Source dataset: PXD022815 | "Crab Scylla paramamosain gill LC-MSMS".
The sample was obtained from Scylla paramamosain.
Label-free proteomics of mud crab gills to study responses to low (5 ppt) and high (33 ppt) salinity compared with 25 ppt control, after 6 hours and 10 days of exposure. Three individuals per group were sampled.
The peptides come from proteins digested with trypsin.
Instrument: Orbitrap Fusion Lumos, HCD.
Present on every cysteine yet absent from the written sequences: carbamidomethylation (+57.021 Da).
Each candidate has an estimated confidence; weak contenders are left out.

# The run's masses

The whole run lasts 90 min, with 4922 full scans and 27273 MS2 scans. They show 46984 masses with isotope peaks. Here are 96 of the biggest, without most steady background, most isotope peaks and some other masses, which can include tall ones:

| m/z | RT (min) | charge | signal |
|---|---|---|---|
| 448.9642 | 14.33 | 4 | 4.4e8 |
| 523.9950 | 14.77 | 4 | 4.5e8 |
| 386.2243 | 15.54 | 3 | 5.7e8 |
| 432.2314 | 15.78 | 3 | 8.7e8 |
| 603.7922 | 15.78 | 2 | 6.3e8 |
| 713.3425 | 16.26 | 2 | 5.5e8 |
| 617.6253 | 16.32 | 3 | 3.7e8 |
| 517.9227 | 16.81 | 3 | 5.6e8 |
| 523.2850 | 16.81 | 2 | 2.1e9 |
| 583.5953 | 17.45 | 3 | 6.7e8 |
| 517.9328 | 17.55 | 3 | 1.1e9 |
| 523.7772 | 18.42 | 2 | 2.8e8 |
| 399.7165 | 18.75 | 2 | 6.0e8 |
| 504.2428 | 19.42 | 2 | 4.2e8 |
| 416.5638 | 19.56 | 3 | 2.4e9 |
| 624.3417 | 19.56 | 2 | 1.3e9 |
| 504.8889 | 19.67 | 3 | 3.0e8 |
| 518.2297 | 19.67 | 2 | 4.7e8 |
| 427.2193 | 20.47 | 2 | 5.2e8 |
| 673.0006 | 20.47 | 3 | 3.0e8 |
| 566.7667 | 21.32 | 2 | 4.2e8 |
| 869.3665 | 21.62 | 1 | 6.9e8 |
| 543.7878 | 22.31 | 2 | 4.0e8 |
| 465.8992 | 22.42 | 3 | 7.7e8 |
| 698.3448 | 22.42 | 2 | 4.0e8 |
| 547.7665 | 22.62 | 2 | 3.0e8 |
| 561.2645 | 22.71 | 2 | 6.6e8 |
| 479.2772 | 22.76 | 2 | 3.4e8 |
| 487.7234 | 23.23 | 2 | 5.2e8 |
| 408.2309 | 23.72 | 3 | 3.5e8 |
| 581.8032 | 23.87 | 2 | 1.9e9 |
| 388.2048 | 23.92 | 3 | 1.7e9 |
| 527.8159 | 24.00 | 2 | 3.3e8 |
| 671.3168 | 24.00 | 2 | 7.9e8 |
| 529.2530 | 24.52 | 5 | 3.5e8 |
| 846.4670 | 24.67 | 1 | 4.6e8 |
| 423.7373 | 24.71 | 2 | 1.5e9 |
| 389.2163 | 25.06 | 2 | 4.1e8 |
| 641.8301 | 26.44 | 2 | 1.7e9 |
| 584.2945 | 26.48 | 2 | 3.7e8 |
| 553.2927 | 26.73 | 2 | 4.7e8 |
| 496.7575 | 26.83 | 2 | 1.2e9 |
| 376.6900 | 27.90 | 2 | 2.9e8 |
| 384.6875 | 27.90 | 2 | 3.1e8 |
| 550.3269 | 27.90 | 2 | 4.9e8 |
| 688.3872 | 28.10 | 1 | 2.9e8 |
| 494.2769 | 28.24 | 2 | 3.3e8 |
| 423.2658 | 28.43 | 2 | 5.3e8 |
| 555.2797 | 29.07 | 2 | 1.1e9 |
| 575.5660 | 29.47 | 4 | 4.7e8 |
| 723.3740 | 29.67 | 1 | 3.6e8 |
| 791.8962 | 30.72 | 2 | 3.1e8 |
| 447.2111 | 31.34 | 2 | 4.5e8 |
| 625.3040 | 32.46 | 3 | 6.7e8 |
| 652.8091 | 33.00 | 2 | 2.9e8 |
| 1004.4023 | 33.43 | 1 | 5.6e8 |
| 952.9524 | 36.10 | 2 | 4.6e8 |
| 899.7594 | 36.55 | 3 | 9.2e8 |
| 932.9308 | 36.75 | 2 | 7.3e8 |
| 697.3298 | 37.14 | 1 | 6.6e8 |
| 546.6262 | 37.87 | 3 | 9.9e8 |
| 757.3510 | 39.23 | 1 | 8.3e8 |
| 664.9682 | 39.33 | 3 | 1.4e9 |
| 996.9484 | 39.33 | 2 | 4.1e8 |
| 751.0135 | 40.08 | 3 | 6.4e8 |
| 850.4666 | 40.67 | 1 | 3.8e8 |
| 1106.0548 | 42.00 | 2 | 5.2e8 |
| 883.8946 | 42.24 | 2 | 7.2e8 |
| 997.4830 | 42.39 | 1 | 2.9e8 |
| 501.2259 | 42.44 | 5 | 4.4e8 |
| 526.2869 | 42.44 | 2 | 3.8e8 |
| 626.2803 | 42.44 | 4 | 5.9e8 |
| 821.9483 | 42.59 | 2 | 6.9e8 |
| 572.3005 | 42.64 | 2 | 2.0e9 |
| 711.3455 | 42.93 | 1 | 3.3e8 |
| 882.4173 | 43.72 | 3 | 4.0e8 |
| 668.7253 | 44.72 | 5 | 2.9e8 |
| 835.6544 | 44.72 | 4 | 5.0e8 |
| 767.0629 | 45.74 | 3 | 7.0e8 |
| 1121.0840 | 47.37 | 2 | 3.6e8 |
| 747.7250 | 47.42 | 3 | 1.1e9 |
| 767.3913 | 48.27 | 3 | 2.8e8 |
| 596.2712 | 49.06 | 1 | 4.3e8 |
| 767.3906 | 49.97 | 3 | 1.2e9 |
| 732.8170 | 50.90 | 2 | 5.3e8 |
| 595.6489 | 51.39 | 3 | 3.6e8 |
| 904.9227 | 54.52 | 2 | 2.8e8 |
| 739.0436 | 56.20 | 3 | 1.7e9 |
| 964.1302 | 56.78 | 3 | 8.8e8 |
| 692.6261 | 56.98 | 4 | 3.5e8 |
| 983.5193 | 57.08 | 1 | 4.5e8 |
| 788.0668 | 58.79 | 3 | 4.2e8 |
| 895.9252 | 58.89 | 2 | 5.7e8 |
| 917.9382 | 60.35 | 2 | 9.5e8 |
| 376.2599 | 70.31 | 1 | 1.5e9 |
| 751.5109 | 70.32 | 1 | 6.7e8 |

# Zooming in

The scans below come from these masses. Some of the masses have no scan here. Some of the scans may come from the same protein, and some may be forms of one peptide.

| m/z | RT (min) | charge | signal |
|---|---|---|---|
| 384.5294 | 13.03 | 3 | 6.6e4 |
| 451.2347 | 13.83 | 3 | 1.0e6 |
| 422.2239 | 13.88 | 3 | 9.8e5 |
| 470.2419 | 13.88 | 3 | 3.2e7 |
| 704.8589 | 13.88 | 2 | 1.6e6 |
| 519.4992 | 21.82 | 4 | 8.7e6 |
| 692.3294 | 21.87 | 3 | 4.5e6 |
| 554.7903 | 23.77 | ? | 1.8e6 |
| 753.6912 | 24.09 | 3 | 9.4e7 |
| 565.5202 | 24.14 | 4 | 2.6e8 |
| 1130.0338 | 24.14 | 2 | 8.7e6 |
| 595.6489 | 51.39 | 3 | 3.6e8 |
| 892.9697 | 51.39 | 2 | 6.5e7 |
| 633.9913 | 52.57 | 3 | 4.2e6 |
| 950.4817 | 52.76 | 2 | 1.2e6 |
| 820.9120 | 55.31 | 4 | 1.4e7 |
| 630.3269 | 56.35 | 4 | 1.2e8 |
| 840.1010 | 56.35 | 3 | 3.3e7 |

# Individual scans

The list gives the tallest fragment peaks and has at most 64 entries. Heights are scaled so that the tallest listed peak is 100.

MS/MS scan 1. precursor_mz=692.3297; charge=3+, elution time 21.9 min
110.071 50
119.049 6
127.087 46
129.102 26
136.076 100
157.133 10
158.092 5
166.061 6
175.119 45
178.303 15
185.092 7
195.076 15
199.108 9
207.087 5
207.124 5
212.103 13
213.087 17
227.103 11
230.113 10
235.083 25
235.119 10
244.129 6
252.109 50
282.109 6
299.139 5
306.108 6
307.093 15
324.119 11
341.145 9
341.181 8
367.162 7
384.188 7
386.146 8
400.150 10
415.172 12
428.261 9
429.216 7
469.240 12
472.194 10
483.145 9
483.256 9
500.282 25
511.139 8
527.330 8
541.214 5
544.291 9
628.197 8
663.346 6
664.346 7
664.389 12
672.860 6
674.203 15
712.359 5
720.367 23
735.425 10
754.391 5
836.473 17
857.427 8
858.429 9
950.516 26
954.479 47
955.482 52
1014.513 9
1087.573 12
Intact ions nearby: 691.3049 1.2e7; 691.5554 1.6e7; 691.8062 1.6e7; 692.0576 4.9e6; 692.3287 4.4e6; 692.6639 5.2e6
Peptide call: unknown

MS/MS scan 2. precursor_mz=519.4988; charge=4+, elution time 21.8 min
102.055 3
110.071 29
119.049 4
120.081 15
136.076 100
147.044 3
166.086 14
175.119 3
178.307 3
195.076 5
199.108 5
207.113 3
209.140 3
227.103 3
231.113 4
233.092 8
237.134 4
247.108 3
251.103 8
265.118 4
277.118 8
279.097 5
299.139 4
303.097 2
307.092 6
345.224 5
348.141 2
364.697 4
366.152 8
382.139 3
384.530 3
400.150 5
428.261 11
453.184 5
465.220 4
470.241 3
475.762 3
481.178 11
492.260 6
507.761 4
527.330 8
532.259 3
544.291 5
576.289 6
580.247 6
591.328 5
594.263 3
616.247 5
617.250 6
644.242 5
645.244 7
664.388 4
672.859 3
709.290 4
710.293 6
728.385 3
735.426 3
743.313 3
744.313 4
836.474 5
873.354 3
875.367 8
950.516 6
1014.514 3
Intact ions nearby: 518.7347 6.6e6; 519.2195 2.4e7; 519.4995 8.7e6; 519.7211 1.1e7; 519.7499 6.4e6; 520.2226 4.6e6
Peptide call: NPEYYGSLHNTAHVM[+15.9949]LGR
Certainty: 90%
Protein: Tyrosinase copper-binding domain-containing protein (O3P69_015363, A0AAW0T582)
Assigned peaks:
102.055: imm E
110.071: imm H
136.076: imm Y
175.119: y1+
195.076: b2-NH3+
199.108: internal PE-CO
209.140: internal HV-CO
227.103: internal PE
237.134: internal HV
345.224: y3+
364.697: y6++
384.530: y10+++
428.261: y4-CH4SO+
470.241: y13+++
475.762: y9-CH4SO++
492.260: y4+
507.761: y9++
527.330: y5-CH4SO+
544.291: y10-CH4SO++
576.289: y10++
591.328: y5+
664.388: y6-CH4SO+
728.385: y6+
735.426: y7-CH4SO+
836.474: y8-CH4SO+
950.516: y9-CH4SO+
1014.514: y9+

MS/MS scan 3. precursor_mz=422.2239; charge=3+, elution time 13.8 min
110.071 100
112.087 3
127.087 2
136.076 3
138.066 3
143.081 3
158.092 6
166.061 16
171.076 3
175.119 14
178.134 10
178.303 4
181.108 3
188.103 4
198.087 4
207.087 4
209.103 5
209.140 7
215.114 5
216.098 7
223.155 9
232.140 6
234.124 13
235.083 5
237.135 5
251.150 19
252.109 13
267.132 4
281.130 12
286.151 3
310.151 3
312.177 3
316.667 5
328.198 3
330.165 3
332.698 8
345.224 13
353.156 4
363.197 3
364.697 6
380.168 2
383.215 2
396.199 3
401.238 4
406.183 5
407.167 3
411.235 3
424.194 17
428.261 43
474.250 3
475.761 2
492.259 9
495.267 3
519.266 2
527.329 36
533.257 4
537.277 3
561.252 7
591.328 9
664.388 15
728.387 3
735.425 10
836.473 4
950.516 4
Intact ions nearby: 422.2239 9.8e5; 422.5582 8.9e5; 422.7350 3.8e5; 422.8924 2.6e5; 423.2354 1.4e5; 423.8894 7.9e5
Against scan 2, this peptide measures about 810.32 Da lighter. Recurring here: that scan's y1+, y3+, y4+, y5+, y6+ and y6++.
Peptide call: LHNTAHVM[+15.9949]LGR
Certainty: 99%
Protein: Tyrosinase copper-binding domain-containing protein (O3P69_015363, A0AAW0T582)
Assigned peaks:
110.071: imm H
112.087: imm R-NH3
158.092: y1-NH3+
175.119: y1+
215.114: y2-NH3+
223.155: a2+
232.140: y2+
251.150: b2+
310.151: internal TAH
328.198: y3-NH3+
332.698: y6-CH4SO++
345.224: y3+
353.156: internal HNT
364.697: y6++
424.194: internal HNTA
428.261: y4-CH4SO+
474.250: y4-H2O+
492.259: y4+
519.266: b5-H2O+
527.329: y5-CH4SO+
537.277: b5+
591.328: y5+
664.388: y6-CH4SO+
728.387: y6+
735.425: y7-CH4SO+
836.473: y8-CH4SO+
950.516: y9-CH4SO+

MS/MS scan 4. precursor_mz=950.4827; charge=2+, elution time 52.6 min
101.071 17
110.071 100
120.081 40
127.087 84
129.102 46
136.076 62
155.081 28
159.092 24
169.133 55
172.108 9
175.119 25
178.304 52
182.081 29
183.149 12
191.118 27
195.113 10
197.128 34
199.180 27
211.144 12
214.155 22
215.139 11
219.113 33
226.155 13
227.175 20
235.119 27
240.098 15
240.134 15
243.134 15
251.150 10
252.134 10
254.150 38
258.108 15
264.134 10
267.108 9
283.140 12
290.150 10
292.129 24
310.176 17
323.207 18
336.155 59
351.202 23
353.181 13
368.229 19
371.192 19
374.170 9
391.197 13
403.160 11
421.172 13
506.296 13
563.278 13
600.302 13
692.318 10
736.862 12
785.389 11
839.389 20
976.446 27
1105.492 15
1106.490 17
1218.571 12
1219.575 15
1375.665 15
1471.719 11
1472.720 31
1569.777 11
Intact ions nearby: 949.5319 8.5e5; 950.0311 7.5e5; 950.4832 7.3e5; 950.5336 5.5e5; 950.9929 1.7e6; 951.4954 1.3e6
Peptide call: FALPPGVLEHFETATRD
Certainty: 99%
Protein: Tyrosinase copper-binding domain-containing protein (O3P69_015363, A0AAW0T582)
Assigned peaks:
110.071: imm H
120.081: imm F
191.118: a2+
219.113: b2+
252.134: internal PPG
254.150: internal PGV
290.150: y2+
351.202: internal PPGV
374.170: y3-NH3+
391.197: y3+
563.278: y5+
692.318: y6+
839.389: y7+
976.446: y8+
1105.492: y9+
1106.490: y9+ iso1
1218.571: y10+
1219.575: y10+ iso1
1471.719: y13+

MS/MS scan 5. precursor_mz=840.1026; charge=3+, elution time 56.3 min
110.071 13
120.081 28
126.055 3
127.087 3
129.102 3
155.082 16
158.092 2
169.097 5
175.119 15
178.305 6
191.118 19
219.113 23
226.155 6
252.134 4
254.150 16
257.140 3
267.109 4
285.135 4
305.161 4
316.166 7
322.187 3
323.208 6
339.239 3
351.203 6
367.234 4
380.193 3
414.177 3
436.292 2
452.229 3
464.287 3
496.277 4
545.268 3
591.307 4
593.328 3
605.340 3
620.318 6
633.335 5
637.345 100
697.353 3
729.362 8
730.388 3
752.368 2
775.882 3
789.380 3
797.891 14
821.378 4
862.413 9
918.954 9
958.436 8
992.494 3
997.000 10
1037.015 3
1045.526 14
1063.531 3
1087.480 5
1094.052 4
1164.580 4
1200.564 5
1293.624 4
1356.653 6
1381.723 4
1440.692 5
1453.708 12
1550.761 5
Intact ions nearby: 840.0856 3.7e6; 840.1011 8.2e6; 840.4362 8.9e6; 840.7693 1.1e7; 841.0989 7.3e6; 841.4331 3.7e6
Peptide call: FALPPGVLEHFETATRDPAFFR
Certainty: 99%
Protein: Tyrosinase copper-binding domain-containing protein (O3P69_015363, A0AAW0T582)
Assigned peaks:
110.071: imm H
120.081: imm F
127.087: internal PG-CO
155.082: internal PG
158.092: y1-NH3+
169.097: internal PA
175.119: y1+
191.118: a2+
219.113: b2+
252.134: internal PPG
254.150: internal PGV
257.140: internal HF-CO
267.109: internal EH
285.135: internal HF
305.161: y2-NH3+
316.166: internal PAF
322.187: y2+
351.203: internal PPGV
367.234: internal PGVL
380.193: internal LEH
414.177: internal EHF
452.229: y3-NH3+
464.287: internal PPGVL
496.277: internal PGVLE
591.307: y10++
593.328: internal PPGVLE
620.318: y5-NH3+
633.335: internal PGVLEH
637.345: y5+
729.362: y12++
752.368: y6+
789.380: y13-NH3++
797.891: y13++
862.413: y14++
918.954: y15++
992.494: y8-NH3+
997.000: y17++
1037.015: y18-NH3++
1045.526: y18++
1063.531: y9-NH3+
1094.052: y19++
1164.580: y10-NH3+
1293.624: y11-NH3+
1440.692: y12-NH3+

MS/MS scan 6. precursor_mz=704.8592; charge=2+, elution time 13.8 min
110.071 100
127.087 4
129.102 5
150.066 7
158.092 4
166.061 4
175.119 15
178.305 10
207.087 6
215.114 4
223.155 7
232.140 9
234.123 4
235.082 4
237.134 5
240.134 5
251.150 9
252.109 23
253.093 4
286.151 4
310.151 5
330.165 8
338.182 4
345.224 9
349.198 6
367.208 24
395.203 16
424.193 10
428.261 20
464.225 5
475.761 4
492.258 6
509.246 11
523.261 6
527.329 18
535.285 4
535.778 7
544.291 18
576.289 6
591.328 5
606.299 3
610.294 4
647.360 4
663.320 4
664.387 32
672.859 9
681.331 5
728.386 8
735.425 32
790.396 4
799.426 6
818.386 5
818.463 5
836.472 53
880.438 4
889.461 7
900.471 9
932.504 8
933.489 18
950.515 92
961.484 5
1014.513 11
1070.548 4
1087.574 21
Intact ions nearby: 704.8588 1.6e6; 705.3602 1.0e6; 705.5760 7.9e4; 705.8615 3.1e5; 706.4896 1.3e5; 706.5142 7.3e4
Against scan 3, this peptide measures about 144.05 Da heavier. The two peak together, so the shorter may have broken off the longer in the ion source. Recurring here: that scan's y1+, y2+, y3+, y4+, y5+ and y6+. Moved by the same mass: scan 3's b2+ to 395.203 (b4+ here), b5+ to 681.331 (b7+ here).
Peptide call: GSLHNTAHVM[+15.9949]LGR
Certainty: 99%
Protein: Tyrosinase copper-binding domain-containing protein (O3P69_015363, A0AAW0T582)
Assigned peaks:
110.071: imm H
158.092: y1-NH3+
175.119: y1+
215.114: y2-NH3+
232.140: y2+
240.134: b3-H2O+
310.151: internal TAH
338.182: internal SLH
345.224: y3+
367.208: a4+
395.203: b4+
424.193: internal HNTA
428.261: y4-CH4SO+
492.258: y4+
509.246: b5+
527.329: y5-CH4SO+
544.291: y10-CH4SO++
576.289: y10++
591.328: y5+
610.294: b6+
663.320: b7-H2O+
664.387: y6-CH4SO+
672.859: precursor-CH4SO++
681.331: b7+
728.386: y6+
735.425: y7-CH4SO+
790.396: a8+
799.426: y7+
818.386: b8+
836.472: y8-CH4SO+
900.471: y8+
950.515: y9-CH4SO+
1014.513: y9+
1087.574: y10-CH4SO+

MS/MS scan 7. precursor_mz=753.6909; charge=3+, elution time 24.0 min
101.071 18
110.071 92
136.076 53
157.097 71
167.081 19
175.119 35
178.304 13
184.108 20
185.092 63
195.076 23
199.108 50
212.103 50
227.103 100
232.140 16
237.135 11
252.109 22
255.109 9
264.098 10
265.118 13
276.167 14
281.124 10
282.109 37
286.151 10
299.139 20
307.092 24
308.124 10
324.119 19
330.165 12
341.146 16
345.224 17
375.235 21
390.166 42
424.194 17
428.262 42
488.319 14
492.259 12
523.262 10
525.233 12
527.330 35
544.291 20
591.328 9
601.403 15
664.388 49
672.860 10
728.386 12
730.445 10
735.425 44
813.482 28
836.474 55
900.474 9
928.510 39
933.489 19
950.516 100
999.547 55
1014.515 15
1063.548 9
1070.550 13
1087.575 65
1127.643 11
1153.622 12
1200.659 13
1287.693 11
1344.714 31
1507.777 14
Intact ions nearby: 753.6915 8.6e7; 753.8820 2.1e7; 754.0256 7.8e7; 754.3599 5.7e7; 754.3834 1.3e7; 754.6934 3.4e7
Relative to scan 2, this peptide measures about 184.08 Da heavier. Recurring here: scan 2's y1+, y3+, y4+, y5+, y6+ and y9+.
Peptide call: SPNPEYYGSLHNTAHVM[+15.9949]LGR
Certainty: 99%
Protein: Tyrosinase copper-binding domain-containing protein (O3P69_015363, A0AAW0T582)
Assigned peaks:
110.071: imm H
136.076: imm Y
157.097: a2+
167.081: b2-H2O+
175.119: y1+
185.092: b2+
232.140: y2+
281.124: b3-H2O+
282.109: b3-NH3+
299.139: b3+
308.124: internal YGS
341.146: internal NPE
345.224: y3+
390.166: internal PEY
424.194: internal HNTA
428.262: y4-CH4SO+
492.259: y4+
525.233: b5+
527.330: y5-CH4SO+
591.328: y5+
664.388: y6-CH4SO+
728.386: y6+
735.425: y7-CH4SO+
836.474: y8-CH4SO+
900.474: y8+
950.516: y9-CH4SO+
1014.515: y9+
1087.575: y10-CH4SO+
1200.659: y11-CH4SO+
1287.693: y12-CH4SO+
1344.714: y13-CH4SO+
1507.777: y14-CH4SO+

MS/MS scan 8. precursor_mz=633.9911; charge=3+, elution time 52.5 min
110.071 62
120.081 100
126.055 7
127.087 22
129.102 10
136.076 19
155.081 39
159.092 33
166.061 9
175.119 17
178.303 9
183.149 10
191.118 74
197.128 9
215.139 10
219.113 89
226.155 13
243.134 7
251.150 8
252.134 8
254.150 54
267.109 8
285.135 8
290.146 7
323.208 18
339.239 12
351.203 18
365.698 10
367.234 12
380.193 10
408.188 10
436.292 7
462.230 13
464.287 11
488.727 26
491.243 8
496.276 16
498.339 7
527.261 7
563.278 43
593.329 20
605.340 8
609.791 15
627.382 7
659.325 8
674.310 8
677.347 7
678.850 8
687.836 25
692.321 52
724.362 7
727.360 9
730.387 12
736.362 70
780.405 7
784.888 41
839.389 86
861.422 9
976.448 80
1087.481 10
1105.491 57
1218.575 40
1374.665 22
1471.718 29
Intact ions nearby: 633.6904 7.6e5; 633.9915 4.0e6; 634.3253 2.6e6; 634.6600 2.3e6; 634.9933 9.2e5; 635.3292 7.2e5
Same neutral mass as scan 4, at another charge and at about the same time. The peaks in common include scan 4's y2+, y5+, y6+, y7+, y8+, y9+, y10+ and y13+.
Peptide call: FALPPGVLEHFETATRD
Certainty: 99%
Protein: Tyrosinase copper-binding domain-containing protein (O3P69_015363, A0AAW0T582)
Assigned peaks:
110.071: imm H
120.081: imm F
127.087: internal PG-CO
155.081: internal PG
191.118: a2+
215.139: internal LE-CO
219.113: b2+
243.134: internal LE
252.134: internal PPG
254.150: internal PGV
267.109: internal EH
285.135: internal HF
290.146: y2+
351.203: internal PPGV
367.234: internal PGVL
380.193: internal LEH
462.230: y4+
464.287: internal PPGVL
488.727: y8++
496.276: internal PGVLE
527.261: internal LEHF
563.278: y5+
593.329: internal PPGVLE
609.791: y10++
659.325: y11++
674.310: y6-H2O+
687.836: y12++
692.321: y6+
727.360: y13-H2O++
736.362: y13++
784.888: y14++
839.389: y7+
976.448: y8+
1087.481: y9-H2O+
1105.491: y9+
1218.575: y10+
1374.665: y12+
1471.718: y13+

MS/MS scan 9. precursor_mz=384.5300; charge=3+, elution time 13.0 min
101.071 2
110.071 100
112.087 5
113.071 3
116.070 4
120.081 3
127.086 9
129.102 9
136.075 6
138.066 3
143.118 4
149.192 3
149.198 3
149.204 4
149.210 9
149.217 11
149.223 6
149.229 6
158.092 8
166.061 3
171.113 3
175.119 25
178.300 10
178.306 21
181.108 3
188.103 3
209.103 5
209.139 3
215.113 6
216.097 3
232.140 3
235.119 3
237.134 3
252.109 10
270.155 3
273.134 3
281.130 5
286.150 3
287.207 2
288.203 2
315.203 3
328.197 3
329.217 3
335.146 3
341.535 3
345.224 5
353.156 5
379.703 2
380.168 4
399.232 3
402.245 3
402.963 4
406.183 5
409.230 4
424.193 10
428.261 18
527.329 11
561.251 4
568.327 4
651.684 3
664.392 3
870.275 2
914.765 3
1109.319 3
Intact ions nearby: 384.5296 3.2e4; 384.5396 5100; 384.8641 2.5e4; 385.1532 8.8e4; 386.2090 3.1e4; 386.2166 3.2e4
Compared with scan 3, this peptide measures about 113.08 Da lighter. The peaks in common include scan 3's y1+, y2+ and y3+. Moved by the same mass: that scan's b5+ to 424.193 (b4+ here).
Peptide call: HNTAHVM[+15.9949]LGR
Certainty: 99%
Protein: Tyrosinase copper-binding domain-containing protein (O3P69_015363, A0AAW0T582)
Assigned peaks:
110.071: imm H
112.087: imm R-NH3
143.118: internal LG-CO
158.092: y1-NH3+
171.113: internal LG
175.119: y1+
181.108: internal AH-CO
188.103: internal NT-CO
209.103: internal AH
209.139: internal HV-CO
215.113: y2-NH3+
216.097: internal NT
232.140: y2+
237.134: internal HV
252.109: b2+
281.130: b5++
328.197: y3-NH3+
335.146: b3-H2O+
345.224: y3+
353.156: b3+
406.183: b4-H2O+
424.193: b4+
428.261: y4-CH4SO+
527.329: y5-CH4SO+
561.251: b5+
664.392: y6-CH4SO+

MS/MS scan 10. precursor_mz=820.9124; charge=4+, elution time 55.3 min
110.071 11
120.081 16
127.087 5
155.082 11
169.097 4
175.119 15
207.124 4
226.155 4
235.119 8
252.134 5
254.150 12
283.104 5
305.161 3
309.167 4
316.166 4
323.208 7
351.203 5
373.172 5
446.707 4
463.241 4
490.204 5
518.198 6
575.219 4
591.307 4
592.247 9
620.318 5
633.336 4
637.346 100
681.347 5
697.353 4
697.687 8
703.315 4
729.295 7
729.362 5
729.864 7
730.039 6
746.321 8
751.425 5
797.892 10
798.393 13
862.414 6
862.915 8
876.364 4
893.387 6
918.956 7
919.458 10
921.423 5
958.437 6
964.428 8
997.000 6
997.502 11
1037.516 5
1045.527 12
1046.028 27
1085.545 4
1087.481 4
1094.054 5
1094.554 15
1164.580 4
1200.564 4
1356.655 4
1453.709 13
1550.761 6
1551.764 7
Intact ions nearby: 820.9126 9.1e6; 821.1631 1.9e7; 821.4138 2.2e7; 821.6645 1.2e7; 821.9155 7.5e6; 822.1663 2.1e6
Peptide call: QGDPHGK[+43.0058]FALPPGVLEHFETATRDPAFFR
Certainty: 40%
Protein: Tyrosinase copper-binding domain-containing protein (O3P69_015363, A0AAW0T582), if the peptide is right
Assigned peaks:
110.071: imm H
120.081: imm F
127.087: internal PG-CO
155.082: internal PG
169.097: internal PA
175.119: y1+
207.124: internal PH-CO
235.119: internal PH
252.134: internal PPG
254.150: internal PGV
283.104: b3-H2O+
305.161: y2-NH3+
316.166: internal PAF
351.203: internal PPGV
373.172: b7-H2O++
446.707: b8-H2O++
463.241: internal PHGK[+43.0058]
518.198: b5-NH3+
575.219: b6-NH3+
591.307: y10++
592.247: b6+
620.318: y5-NH3+
633.336: internal PGVLEH
637.346: y5+
681.347: internal PHGK[+43.0058]FA
697.353: y18+++
697.687: y18+++ iso1
729.362: y12++
729.864: y12++ iso1
746.321: b7-NH3+
797.892: y13++
798.393: y13++ iso1
862.414: y14++
862.915: y14++ iso1
893.387: b8-NH3+
918.956: y15++
919.458: y15++ iso1
964.428: b9-NH3+
997.000: y17++
997.502: y17++ iso1
1045.527: y18++
1046.028: y18++ iso1
1085.545: y19-NH3++
1094.054: y19++
1164.580: y10-NH3+

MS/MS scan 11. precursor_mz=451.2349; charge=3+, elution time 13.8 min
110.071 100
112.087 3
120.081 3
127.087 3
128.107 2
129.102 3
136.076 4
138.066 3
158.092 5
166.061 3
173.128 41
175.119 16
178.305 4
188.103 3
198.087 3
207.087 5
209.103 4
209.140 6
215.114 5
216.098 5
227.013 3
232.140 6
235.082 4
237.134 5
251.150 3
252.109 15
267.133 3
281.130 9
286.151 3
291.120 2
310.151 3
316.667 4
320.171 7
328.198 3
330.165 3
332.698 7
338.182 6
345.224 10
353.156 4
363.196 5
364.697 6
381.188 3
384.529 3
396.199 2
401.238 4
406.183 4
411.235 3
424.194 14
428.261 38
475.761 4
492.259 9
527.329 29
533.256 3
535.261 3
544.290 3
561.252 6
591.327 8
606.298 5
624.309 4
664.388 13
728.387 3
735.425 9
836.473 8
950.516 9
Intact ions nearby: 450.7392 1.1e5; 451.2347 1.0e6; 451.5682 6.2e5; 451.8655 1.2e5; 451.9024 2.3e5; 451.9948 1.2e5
Compared with scan 6, this peptide measures about 57.02 Da lighter. Shared peaks include that scan's y1+, y2+, y3+, y4+, y5+ and y6+. Moved by the same mass: that scan's b4+ to 338.182 (b3+ here), b7+ to 624.309 (b6+ here).
Peptide call: SLHNTAHVM[+15.9949]LGR
Certainty: 99%
Protein: Tyrosinase copper-binding domain-containing protein (O3P69_015363, A0AAW0T582)
Assigned peaks:
110.071: imm H
112.087: imm R-NH3
158.092: y1-NH3+
173.128: a2+
175.119: y1+
188.103: internal NT-CO
198.087: internal NT-H2O
209.103: internal AH
209.140: internal HV-CO
215.114: y2-NH3+
216.098: internal NT
232.140: y2+
237.134: internal HV
251.150: internal LH
252.109: internal HN
310.151: internal TAH
320.171: b3-H2O+
328.198: y3-NH3+
332.698: y6-CH4SO++
338.182: b3+
345.224: y3+
353.156: internal HNT
364.697: y6++
381.188: b7++
384.529: y10+++
424.194: internal HNTA
428.261: y4-CH4SO+
492.259: y4+
527.329: y5-CH4SO+
535.261: b5-H2O+
591.327: y5+
606.298: b6-H2O+
624.309: b6+
664.388: y6-CH4SO+
728.387: y6+
735.425: y7-CH4SO+
836.473: y8-CH4SO+
950.516: y9-CH4SO+

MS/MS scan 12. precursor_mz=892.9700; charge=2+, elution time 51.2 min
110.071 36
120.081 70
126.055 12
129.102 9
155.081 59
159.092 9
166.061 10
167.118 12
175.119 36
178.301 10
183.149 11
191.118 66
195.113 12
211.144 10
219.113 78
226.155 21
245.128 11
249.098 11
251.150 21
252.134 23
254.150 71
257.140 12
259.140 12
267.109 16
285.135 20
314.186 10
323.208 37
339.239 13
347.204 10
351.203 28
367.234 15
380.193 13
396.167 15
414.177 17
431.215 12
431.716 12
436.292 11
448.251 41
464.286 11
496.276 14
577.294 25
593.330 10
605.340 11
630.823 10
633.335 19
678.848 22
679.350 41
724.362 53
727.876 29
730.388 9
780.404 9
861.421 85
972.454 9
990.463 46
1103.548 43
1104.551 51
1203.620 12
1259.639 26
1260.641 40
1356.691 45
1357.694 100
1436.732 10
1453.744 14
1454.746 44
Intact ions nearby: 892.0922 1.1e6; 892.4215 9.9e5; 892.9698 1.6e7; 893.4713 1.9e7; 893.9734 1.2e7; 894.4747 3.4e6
Compared with scan 4, the neutral mass is about 115.03 Da lighter. The peaks in common include that scan's b2+. Shifted by that mass: scan 4's y2+ to 175.119 (y1+ here), y5+ to 448.251 (y4+ here), y6+ to 577.294 (y5+ here), y7+ to 724.362 (y6+ here), y8+ to 861.421 (y7+ here).
Peptide call: FALPPGVLEHFETATR
Certainty: 99%
Protein: Tyrosinase copper-binding domain-containing protein (O3P69_015363, A0AAW0T582)
Assigned peaks:
110.071: imm H
120.081: imm F
155.081: internal PG
167.118: internal PP-CO
175.119: y1+
183.149: internal LP-CO
191.118: a2+
195.113: internal PP
211.144: internal LP
219.113: b2+
249.098: internal EH-H2O
252.134: internal PPG
254.150: internal PGV
257.140: internal HF-CO
259.140: y2-NH3+
267.109: internal EH
285.135: internal HF
314.186: b3-H2O+
347.204: y3+
351.203: internal PPGV
367.234: internal PGVL
380.193: internal LEH
396.167: internal EHF-H2O
414.177: internal EHF
448.251: y4+
464.286: internal PPGVL
496.276: internal PGVLE
577.294: y5+
593.330: internal PPGVLE
633.335: internal PGVLEH
678.848: y12++
724.362: y6+
861.421: y7+
972.454: y8-H2O+
990.463: y8+
1103.548: y9+
1104.551: y9+ iso1
1259.639: y11+
1260.641: y11+ iso1
1356.691: y12+
1453.744: y13+

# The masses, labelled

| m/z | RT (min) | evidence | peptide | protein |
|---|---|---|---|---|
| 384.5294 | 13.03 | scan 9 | HNTAHVM[+15.9949]LGR | Tyrosinase copper-binding domain-containing protein (A0AAW0T582) |
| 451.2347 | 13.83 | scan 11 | SLHNTAHVM[+15.9949]LGR | Tyrosinase copper-binding domain-containing protein (A0AAW0T582) |
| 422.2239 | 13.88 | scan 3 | LHNTAHVM[+15.9949]LGR | Tyrosinase copper-binding domain-containing protein (A0AAW0T582) |
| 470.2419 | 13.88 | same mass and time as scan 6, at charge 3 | GSLHNTAHVM[+15.9949]LGR | Tyrosinase copper-binding domain-containing protein (A0AAW0T582) |
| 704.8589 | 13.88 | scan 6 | GSLHNTAHVM[+15.9949]LGR | Tyrosinase copper-binding domain-containing protein (A0AAW0T582) |
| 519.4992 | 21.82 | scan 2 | NPEYYGSLHNTAHVM[+15.9949]LGR | Tyrosinase copper-binding domain-containing protein (A0AAW0T582) |
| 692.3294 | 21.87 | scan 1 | unknown | - |
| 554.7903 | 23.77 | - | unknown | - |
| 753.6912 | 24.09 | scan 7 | SPNPEYYGSLHNTAHVM[+15.9949]LGR | Tyrosinase copper-binding domain-containing protein (A0AAW0T582) |
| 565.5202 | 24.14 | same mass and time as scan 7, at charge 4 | SPNPEYYGSLHNTAHVM[+15.9949]LGR | Tyrosinase copper-binding domain-containing protein (A0AAW0T582) |
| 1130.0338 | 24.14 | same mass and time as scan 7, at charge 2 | SPNPEYYGSLHNTAHVM[+15.9949]LGR | Tyrosinase copper-binding domain-containing protein (A0AAW0T582) |
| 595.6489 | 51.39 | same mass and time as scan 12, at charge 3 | FALPPGVLEHFETATR | Tyrosinase copper-binding domain-containing protein (A0AAW0T582) |
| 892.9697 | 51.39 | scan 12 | FALPPGVLEHFETATR | Tyrosinase copper-binding domain-containing protein (A0AAW0T582) |
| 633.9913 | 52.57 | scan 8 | FALPPGVLEHFETATRD | Tyrosinase copper-binding domain-containing protein (A0AAW0T582) |
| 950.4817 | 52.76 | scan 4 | FALPPGVLEHFETATRD | Tyrosinase copper-binding domain-containing protein (A0AAW0T582) |
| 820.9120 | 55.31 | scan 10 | QGDPHGK[+43.0058]FALPPGVLEHFETATRDPAFFR (only a guess) | Tyrosinase copper-binding domain-containing protein (A0AAW0T582), if the peptide is right |
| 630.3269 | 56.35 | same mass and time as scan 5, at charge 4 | FALPPGVLEHFETATRDPAFFR | Tyrosinase copper-binding domain-containing protein (A0AAW0T582) |
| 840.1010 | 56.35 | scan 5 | FALPPGVLEHFETATRDPAFFR | Tyrosinase copper-binding domain-containing protein (A0AAW0T582) |

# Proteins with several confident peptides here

- Scans 2, 3, 4, 5, 6, 7, 8, 9, 11 and 12: 9 peptides of Tyrosinase copper-binding domain-containing protein (O3P69_015363, A0AAW0T582). These scans cover residues 357-376 and 384-405 of its 676 residues. Scan 10 may belong here too.